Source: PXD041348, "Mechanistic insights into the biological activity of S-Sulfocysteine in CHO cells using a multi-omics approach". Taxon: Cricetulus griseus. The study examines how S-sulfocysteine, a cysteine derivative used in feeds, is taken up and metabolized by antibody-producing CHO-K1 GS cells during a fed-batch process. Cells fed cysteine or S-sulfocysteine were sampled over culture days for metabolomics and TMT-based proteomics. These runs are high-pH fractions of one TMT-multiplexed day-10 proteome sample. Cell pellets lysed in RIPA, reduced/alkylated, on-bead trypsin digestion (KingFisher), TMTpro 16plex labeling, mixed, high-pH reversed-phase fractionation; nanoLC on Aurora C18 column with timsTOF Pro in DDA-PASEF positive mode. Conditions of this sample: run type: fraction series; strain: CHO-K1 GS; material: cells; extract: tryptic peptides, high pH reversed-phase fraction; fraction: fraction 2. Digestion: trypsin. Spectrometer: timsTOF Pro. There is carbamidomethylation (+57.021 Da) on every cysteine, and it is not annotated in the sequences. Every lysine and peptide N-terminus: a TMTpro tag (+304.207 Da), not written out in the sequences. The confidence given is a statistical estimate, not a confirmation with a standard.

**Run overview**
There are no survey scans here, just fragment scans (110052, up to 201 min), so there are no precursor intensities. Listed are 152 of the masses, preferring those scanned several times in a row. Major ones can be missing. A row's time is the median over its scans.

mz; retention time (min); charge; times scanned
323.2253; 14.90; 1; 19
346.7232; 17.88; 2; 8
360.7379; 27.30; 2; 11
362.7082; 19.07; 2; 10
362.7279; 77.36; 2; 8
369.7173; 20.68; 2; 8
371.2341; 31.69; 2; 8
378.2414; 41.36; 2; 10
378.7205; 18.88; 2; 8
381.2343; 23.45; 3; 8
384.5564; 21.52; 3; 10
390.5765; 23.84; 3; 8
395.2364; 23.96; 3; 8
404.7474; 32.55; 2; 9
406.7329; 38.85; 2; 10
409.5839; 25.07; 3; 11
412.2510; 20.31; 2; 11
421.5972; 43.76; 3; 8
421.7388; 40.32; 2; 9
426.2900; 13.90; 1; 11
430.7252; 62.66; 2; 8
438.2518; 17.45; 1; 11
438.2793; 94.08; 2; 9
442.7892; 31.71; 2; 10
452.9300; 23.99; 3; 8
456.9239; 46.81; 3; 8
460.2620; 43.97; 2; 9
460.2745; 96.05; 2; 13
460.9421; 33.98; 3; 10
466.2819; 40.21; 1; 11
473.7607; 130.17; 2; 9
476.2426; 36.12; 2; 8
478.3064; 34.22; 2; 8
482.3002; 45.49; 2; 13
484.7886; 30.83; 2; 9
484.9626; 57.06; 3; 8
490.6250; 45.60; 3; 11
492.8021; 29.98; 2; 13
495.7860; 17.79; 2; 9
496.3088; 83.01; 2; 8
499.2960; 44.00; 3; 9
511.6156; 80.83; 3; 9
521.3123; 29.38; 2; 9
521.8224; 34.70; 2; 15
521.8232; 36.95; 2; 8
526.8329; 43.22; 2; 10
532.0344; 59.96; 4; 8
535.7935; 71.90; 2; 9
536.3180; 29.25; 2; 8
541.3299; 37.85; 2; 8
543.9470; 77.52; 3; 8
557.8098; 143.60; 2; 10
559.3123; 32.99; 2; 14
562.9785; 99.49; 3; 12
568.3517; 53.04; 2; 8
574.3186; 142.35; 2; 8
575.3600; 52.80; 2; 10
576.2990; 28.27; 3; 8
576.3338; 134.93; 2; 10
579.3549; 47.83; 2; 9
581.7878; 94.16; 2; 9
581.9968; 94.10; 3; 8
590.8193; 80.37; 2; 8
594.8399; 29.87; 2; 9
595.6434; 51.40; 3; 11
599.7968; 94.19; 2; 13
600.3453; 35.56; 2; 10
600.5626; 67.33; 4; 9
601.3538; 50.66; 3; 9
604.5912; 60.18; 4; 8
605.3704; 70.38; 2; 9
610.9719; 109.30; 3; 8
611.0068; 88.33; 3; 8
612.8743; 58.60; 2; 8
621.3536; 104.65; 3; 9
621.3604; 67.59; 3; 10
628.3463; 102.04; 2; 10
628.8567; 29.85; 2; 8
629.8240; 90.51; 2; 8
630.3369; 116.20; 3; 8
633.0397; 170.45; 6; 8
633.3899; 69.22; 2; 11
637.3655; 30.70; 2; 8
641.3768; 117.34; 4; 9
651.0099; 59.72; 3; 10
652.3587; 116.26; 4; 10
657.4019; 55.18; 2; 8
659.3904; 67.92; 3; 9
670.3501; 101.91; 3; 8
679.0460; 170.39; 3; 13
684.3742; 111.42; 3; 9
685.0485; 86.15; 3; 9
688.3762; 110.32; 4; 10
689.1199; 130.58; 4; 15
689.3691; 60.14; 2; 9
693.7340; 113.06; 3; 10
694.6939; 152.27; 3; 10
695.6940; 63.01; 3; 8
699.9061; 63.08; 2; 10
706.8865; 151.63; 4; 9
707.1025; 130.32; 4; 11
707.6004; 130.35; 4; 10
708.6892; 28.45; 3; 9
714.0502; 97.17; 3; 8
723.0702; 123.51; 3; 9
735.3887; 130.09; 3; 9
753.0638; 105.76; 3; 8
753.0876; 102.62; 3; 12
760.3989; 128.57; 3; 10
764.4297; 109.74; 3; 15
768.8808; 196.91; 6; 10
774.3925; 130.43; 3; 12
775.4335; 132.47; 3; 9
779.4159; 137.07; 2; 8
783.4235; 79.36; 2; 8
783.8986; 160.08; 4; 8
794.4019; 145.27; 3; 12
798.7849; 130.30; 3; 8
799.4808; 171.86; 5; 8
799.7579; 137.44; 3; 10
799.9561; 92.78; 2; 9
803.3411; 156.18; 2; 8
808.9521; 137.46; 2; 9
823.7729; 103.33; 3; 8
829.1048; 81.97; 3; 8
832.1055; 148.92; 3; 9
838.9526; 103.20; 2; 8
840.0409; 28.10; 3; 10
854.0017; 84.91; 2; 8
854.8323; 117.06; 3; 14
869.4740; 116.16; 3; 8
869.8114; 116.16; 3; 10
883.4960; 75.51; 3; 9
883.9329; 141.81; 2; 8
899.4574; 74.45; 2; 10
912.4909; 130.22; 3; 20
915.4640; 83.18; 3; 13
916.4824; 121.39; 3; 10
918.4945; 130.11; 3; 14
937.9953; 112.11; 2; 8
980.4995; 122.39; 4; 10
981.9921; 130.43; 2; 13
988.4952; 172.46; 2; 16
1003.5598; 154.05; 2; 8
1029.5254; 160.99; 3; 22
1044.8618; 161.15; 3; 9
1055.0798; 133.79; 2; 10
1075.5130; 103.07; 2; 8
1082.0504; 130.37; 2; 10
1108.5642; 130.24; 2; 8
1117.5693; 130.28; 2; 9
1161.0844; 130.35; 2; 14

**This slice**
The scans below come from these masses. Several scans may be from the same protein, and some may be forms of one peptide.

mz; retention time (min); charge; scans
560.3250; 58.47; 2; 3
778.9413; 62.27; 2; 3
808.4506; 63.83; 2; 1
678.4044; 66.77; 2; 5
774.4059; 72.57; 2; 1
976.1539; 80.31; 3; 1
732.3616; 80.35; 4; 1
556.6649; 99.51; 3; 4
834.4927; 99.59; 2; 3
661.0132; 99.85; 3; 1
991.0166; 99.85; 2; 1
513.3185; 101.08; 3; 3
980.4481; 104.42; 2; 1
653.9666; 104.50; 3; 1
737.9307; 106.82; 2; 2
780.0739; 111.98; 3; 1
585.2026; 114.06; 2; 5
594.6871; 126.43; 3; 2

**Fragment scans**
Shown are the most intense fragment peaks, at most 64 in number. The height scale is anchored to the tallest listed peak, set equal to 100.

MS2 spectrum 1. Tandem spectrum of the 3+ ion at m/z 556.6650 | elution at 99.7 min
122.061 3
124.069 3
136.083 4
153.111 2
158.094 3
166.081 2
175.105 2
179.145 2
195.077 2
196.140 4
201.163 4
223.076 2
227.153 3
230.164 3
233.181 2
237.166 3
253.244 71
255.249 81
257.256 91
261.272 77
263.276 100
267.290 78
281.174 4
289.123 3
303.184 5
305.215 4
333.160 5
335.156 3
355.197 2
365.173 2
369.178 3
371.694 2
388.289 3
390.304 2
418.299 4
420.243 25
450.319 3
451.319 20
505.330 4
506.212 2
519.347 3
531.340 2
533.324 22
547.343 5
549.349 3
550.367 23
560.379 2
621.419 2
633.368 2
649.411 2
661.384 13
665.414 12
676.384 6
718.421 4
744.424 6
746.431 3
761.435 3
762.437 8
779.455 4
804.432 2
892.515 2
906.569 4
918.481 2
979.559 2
Identified fragments:
451.319	y1+ +K
665.414	y3+ +DV
906.569	y5+ +QL
420.243	b1+ +D
533.324	b2+ +L
661.384	b3+ +Q
762.437	b4+ +T
744.424	b4-H2O+
505.330	a2+
305.215	whole tag
Candidate peptides:
1. DLQTQLDVK, 75%

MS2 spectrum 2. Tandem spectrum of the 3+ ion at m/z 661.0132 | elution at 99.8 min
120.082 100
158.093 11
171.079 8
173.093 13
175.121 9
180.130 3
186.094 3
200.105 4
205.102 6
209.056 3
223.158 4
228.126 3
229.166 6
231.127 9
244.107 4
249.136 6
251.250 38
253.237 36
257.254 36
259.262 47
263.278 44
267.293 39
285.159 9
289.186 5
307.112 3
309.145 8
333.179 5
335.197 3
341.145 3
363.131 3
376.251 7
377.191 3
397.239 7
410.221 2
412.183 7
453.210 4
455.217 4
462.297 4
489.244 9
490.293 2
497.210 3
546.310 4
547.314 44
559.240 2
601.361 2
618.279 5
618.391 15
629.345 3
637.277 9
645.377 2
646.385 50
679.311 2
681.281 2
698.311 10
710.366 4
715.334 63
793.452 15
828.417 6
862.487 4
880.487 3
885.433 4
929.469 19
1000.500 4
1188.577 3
Identified fragments:
175.121	y1+ +R
489.244	y4+ +NAE
618.279	y5+ +E
715.334	y6+ +P
828.417	y7+ +L
929.469	y8+ +T
1000.500	y9+ +A
1188.577	y11+ +ST
376.251	b1+ +A
490.293	b2+ +N
547.314	b3+ +G
646.385	b4+ +V
793.452	b5+ +F
880.487	b6+ +S
158.093	y1-NH3+
698.311	y6-NH3+
862.487	b6-H2O+
462.297	a2+
618.391	a4+
173.093	int TA
341.145	int PEN
412.183	int PENA
120.082	immonium F
Candidate peptides:
1. ANGVFSTATLPENAER, 99%

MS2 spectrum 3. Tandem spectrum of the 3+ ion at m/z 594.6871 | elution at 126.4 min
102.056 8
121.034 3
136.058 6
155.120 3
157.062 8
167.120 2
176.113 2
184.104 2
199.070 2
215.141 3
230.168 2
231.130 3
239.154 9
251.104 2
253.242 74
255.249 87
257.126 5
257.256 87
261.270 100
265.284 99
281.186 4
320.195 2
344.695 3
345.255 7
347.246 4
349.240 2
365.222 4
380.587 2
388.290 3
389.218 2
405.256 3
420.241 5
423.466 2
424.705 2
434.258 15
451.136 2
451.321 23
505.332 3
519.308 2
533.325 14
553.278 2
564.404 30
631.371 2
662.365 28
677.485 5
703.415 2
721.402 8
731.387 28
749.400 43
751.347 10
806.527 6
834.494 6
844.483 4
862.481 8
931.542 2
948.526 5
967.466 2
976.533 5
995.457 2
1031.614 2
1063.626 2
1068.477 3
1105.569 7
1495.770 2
Identified fragments:
451.321	y1+ +K
564.404	y2+ +L
677.485	y3+ +I
806.527	y4+ +E
434.258	b1+ +E
533.325	b2+ +V
662.365	b3+ +E
749.400	b4+ +S
862.481	b5+ +L
976.533	b6+ +N
1105.569	b7+ +E
731.387	b4-H2O+
844.483	b5-H2O+
505.332	a2+
721.402	a4+
834.494	a5+
948.526	a6+
102.056	immonium E
Candidate peptides:
1. EVESLNEILK, 99%

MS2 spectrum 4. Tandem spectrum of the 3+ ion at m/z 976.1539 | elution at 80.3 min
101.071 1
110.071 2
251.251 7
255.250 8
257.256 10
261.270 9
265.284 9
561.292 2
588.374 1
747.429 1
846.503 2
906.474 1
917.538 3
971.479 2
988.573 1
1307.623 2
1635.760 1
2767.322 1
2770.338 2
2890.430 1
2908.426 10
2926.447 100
Identified fragments:
588.374	y2+ +HK
906.474	y5+ +GCT
561.292	y7++ +SQ
1307.623	y9+ +AD
1635.760	y12+ +QEA
747.429	b4+
846.503	b5+ +V
917.538	b6+ +A
988.573	b7+ +A
2926.447	prec+
101.071	immonium Q
110.071	immonium H
Candidate peptides:
1. SIQNVAASSEQEAADSQGCTHK, 90%

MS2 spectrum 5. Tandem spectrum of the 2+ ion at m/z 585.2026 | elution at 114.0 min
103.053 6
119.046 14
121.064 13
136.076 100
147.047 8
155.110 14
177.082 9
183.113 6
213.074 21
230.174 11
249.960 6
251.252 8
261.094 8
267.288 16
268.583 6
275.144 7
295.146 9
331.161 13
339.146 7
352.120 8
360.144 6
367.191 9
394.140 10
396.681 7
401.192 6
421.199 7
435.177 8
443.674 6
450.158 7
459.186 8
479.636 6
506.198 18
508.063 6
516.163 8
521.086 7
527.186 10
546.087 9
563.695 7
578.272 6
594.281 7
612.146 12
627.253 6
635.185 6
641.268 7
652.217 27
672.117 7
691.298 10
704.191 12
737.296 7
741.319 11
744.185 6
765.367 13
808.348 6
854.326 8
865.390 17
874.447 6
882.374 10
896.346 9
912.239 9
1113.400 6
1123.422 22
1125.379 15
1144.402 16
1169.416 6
Identified fragments: no assignments
Candidate peptides: unidentified

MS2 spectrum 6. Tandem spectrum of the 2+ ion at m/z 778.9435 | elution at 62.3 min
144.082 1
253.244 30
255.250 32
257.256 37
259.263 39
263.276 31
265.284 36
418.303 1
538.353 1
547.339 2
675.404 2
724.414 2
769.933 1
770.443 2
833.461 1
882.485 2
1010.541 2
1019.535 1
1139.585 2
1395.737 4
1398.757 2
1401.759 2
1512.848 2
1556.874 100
Identified fragments:
538.353	y2+ +SK
724.414	y4+ +GE
882.485	y6+ +GT
1010.541	y7+ +Q
1139.585	y8+ +E
418.303	b1+ +L
547.339	b2+ +E
675.404	b3+ +Q
833.461	b5+ +GT
1019.535	b7+ +GE
769.933	prec-H2O++
1556.874	prec+
Candidate peptides:
1. LEQGTGESK, 90%

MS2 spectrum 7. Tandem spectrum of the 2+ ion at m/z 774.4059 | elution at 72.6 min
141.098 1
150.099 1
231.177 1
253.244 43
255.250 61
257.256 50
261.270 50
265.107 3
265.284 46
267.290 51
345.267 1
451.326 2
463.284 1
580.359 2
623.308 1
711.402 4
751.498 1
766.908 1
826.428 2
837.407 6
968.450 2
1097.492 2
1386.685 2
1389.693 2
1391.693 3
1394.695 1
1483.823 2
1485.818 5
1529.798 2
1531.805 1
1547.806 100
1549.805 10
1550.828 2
Identified fragments:
580.359	y2+ +EK
711.402	y3+ +M
826.428	y4+ +D
463.284	b2+ +AS
623.308	b3+ +C
837.407	b5+ +VD
968.450	b6+ +M
1097.492	b7+ +E
1547.806	prec+
Candidate peptides:
1. ASCVDMEK, 90%

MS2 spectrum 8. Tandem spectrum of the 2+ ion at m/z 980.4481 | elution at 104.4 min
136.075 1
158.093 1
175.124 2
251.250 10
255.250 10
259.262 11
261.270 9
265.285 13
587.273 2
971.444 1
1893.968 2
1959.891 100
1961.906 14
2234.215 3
Identified fragments:
158.093	y1-NH3+
971.444	prec-H2O++
1959.891	prec+
136.075	immonium Y
Candidate peptides:
1. FGYTVSEENYMCR, 60%

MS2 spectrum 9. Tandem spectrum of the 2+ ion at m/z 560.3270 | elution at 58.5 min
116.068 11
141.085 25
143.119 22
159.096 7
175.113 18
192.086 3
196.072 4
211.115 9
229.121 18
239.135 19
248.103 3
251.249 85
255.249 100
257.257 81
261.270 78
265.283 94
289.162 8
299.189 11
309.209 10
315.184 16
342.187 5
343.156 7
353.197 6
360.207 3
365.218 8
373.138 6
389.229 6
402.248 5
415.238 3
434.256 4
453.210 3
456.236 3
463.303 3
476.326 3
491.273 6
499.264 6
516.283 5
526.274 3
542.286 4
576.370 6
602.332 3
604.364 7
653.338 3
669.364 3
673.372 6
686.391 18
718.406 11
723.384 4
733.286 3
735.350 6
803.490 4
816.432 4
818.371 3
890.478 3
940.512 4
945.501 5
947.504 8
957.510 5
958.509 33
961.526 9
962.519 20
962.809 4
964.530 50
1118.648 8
Identified fragments:
289.162	y2+ +NR
402.248	y3+ +I
516.283	y4+ +N
315.184	y5++ +I
686.391	y6+ +G
434.256	b1+ +E
491.273	b2+ +G
604.364	b3+ +I
718.406	b4+ +N
499.264	y4-NH3+
669.364	y6-NH3+
576.370	a3+
Candidate peptides:
1. EGININR, 90%

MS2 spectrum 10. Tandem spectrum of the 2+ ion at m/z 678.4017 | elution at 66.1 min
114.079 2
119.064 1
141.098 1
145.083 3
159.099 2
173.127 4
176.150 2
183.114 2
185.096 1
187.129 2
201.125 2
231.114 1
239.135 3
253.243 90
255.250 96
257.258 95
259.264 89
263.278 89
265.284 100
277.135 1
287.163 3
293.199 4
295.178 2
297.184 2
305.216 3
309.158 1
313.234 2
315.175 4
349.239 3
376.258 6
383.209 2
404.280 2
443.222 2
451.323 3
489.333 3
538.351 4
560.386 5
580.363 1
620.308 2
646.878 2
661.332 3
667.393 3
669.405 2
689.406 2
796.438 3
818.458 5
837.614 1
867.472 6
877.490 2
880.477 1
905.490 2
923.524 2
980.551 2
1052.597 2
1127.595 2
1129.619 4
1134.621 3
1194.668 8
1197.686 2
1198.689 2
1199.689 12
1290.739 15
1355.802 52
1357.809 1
Identified fragments:
451.323	y1+ +K
538.351	y2+ +S
667.393	y3+ +E
796.438	y4+ +E
867.472	y5+ +A
980.551	y6+ +L
376.258	b1+ +A
489.333	b2+ +L
689.406	b4+ +AE
818.458	b5+ +E
905.490	b6+ +S
877.490	a6+
669.405	prec-H2O++
1355.802	prec+
305.216	whole tag
Candidate peptides:
1. ALAEESK, 45%
2. AIAEESK, 45%
I/L variants: identical fragment masses.

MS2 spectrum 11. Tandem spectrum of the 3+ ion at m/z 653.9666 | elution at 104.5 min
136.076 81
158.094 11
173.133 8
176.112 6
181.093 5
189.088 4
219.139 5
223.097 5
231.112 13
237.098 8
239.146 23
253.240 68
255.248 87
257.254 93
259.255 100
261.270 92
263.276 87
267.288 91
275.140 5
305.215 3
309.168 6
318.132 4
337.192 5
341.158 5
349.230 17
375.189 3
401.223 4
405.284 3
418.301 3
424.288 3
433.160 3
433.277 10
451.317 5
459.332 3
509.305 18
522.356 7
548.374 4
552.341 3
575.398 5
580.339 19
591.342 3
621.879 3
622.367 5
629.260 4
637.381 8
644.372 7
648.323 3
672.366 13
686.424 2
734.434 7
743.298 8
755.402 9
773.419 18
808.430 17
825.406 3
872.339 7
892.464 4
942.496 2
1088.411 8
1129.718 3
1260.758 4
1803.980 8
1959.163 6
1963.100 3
Identified fragments:
629.260	y4+
743.298	y5+ +N
872.339	y6+ +E
1088.411	y8+ +SE
509.305	b2+ +FG
672.366	b3+ +Y
773.419	b4+ +T
158.094	y1-NH3+
755.402	b4-H2O+
424.288	a1+
644.372	a3+
136.076	immonium Y
305.215	whole tag
Candidate peptides:
1. FGYTVSEENYMCR, 99%

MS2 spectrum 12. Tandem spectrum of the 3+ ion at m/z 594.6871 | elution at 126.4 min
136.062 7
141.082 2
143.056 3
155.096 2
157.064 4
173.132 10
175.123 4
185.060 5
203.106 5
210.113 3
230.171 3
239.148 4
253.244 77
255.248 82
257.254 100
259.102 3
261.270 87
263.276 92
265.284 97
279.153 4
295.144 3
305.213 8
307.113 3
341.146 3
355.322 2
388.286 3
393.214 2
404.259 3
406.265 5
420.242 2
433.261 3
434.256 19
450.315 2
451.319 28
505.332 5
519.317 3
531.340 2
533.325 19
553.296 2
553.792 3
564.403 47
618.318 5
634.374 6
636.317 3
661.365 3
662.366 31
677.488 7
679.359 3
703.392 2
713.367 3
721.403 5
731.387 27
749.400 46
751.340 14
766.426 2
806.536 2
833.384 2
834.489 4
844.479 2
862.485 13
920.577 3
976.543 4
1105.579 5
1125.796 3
The same precursor as scan 3 and at about the same time. The peaks in common include that scan's b3+, b4+, b5+, b7+, y1+, y2+, y3+ and y4+.
Identified fragments:
451.319	y1+ +K
564.403	y2+ +L
677.488	y3+ +I
806.536	y4+ +E
920.577	y5+ +N
434.256	b1+ +E
533.325	b2+ +V
662.366	b3+ +E
749.400	b4+ +S
862.485	b5+ +L
1105.579	b7+ +NE
731.387	b4-H2O+
844.479	b5-H2O+
406.265	a1+
505.332	a2+
634.374	a3+
721.403	a4+
834.489	a5+
305.213	whole tag
Candidate peptides:
1. EVESLNEILK, 99%

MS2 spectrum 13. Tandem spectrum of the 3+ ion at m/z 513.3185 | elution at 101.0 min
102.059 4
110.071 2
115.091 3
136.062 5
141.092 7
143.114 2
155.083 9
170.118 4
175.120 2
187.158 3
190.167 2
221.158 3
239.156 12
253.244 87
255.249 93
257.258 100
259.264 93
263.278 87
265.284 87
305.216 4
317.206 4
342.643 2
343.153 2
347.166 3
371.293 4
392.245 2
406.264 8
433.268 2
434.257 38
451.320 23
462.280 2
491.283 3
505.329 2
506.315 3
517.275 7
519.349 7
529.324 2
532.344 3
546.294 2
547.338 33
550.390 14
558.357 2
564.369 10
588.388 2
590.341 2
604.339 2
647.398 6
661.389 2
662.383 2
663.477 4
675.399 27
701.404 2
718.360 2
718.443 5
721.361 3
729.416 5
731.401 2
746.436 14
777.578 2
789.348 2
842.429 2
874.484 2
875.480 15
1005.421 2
Identified fragments:
451.320	y1+ +K
550.390	y2+ +V
663.477	y3+ +L
434.257	b1+ +E
547.338	b2+ +L
675.399	b3+ +Q
746.436	b4+ +A
875.480	b5+ +E
729.416	b4-NH3+
406.264	a1+
519.349	a2+
718.443	a4+
305.216	whole tag
Candidate peptides:
1. ELQAELVK, 95%

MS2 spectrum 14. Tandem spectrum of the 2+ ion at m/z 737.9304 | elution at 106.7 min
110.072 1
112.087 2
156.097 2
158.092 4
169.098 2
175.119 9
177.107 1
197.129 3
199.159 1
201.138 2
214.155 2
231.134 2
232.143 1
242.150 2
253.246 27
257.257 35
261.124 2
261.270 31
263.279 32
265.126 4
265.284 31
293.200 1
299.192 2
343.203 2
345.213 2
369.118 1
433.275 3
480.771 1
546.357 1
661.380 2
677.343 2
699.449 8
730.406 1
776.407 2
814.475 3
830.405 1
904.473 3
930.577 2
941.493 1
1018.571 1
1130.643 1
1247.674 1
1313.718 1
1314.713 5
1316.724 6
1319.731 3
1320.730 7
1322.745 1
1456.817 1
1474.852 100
Identified fragments:
175.119	y1+ +R
232.143	y2+ +G
699.449	y6+
814.475	y7+ +D
433.275	b1+ +Q
546.357	b2+ +L
661.380	b3+ +D
776.407	b4+ +D
904.473	b5+ +Q
1130.643	b7+ +IL
158.092	y1-NH3+
1474.852	prec+
112.087	immonium R-NH3
Candidate peptides:
1. QLDDQILIGR, 90%

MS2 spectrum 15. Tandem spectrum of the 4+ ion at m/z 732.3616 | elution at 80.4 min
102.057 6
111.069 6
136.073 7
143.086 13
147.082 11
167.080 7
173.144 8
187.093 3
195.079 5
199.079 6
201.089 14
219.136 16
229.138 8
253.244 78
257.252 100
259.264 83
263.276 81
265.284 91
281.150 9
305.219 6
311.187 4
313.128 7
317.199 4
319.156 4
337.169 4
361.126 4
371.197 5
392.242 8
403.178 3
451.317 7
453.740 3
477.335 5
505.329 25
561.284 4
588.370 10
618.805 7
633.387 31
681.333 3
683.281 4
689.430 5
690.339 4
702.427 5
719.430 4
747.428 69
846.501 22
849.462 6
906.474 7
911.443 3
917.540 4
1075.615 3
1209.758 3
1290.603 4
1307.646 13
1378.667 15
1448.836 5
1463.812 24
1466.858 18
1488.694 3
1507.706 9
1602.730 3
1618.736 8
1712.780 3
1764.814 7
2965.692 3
Same neutral mass as scan 4, at another charge and at about the same time. The peaks in common include that scan's b4+, b5+, b6+, y2+, y5+, y7++ and y9+.
Identified fragments:
451.317	y1+ +K
588.370	y2+ +H
689.430	y3+ +T
849.462	y4+ +C
906.474	y5+ +G
453.740	y5++
561.284	y7++ +SQ
618.805	y8++ +D
1307.646	y9+ +A
1378.667	y10+ +A
1507.706	y11+ +E
1764.814	y13+ +EQ
392.242	b1+ +S
505.329	b2+ +I
633.387	b3+ +Q
747.428	b4+ +N
846.501	b5+ +V
917.540	b6+ +A
1075.615	b8+ +AS
1290.603	y9-NH3+
681.333	y10-NH3++
1618.736	y12-NH3+
477.335	a2+
719.430	a4+
Candidate peptides:
1. SIQNVAASSEQEAADSQGCTHK, 99%

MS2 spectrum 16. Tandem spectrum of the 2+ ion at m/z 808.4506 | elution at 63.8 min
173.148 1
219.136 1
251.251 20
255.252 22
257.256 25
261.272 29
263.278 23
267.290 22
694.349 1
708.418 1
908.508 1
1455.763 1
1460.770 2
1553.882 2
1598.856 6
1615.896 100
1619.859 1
Identified fragments:
708.418	y3+ +EQK
694.349	b3+ +TCQ
1615.896	prec+
Candidate peptides:
1. TCQTLEQK, 90%

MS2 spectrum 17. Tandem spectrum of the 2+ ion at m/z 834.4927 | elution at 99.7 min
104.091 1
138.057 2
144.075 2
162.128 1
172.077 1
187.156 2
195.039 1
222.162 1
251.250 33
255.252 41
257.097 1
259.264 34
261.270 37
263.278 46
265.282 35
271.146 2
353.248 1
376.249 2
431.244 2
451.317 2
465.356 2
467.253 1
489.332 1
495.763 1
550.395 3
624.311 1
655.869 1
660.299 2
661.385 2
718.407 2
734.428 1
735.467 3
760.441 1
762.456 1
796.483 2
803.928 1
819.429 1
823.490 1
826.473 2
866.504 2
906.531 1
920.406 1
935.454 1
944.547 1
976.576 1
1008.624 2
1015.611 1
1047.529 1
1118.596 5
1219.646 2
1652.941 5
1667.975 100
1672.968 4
Identified fragments: no assignments
Candidate peptides: none found

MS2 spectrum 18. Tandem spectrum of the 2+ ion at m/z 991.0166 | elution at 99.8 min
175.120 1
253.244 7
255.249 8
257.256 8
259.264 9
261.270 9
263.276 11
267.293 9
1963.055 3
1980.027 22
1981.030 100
Identified fragments:
175.120	y1+ +R
1981.030	prec+
Candidate peptides:
1. ANGVFSTATLPENAER, 60%

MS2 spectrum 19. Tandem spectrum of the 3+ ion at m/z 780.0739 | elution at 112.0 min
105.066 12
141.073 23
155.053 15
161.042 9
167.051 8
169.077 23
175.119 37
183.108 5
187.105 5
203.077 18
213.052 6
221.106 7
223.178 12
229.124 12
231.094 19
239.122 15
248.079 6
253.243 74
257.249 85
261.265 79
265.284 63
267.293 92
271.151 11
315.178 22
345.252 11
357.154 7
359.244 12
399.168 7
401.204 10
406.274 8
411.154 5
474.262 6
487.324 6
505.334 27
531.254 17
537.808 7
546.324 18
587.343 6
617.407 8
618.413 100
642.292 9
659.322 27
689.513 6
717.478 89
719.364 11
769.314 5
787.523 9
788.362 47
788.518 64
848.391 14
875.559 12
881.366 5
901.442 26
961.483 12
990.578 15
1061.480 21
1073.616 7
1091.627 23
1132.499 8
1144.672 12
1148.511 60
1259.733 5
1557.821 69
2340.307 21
Identified fragments:
175.119	y1+ +R
659.322	y6+
788.362	y7+ +E
901.442	y8+ +L
1061.480	y9+ +C
1148.511	y10+ +S
505.334	b2+ +TV
618.413	b3+ +L
717.478	b4+ +V
788.518	b5+ +A
875.559	b6+ +S
990.578	b7+ +D
1091.627	b8+ +T
642.292	y6-NH3+
487.324	b2-H2O+
1073.616	b8-H2O+
357.154	int GNNA
Candidate peptides:
1. TVLVASDTVSCLEQGNNAR, 99%

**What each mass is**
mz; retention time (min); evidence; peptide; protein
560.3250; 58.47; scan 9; EGININR; Kif4a
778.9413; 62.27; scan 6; LEQGTGESK; Golga4
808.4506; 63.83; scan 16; TCQTLEQK; Golga4
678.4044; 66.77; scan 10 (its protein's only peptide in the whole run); ALAEESK (I or L uncertain); Znf366 (rests on one peptide)
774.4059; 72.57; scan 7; ASCVDMEK; Kif4a
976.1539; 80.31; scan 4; SIQNVAASSEQEAADSQGCTHK; Golga4
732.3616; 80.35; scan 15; SIQNVAASSEQEAADSQGCTHK; Golga4
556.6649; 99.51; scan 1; DLQTQLDVK (uncertain); Golga4, if the peptide is right
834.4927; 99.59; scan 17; unassigned; -
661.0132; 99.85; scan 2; ANGVFSTATLPENAER; protein-tyrosine-phosphatase (A0A061I316)
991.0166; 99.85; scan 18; ANGVFSTATLPENAER (uncertain); protein-tyrosine-phosphatase (A0A061I316), if the peptide is right
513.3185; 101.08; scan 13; ELQAELVK; Kif4a
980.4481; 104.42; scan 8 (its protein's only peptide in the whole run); FGYTVSEENYMCR (uncertain); Gnpnat1, if the peptide is right (rests on one peptide)
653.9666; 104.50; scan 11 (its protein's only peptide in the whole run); FGYTVSEENYMCR; Gnpnat1 (rests on one peptide)
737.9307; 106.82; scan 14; QLDDQILIGR; Golga4
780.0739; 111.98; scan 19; TVLVASDTVSCLEQGNNAR; Kif4a
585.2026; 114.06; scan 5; unassigned; -
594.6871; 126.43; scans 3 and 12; EVESLNEILK; Golga4

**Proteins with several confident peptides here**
- Scans 3, 4, 6, 12, 14, 15 and 16: 5 peptides of Golgin subfamily A member 4 isoform X6 (Golga4, A0A9J7G090). These scans cover residues 1553-1562, 1724-1745, 1768-1776, 1795-1804 and 1856-1863 of its 2238 residues. Scan 1 may belong here too.
- Scans 7, 9, 13 and 19: 4 peptides of Kinesin family member 4 (Kif4a, A0A8C2ME11). These scans cover residues 181-199, 260-266, 897-904 and 919-926 of its 1231 residues.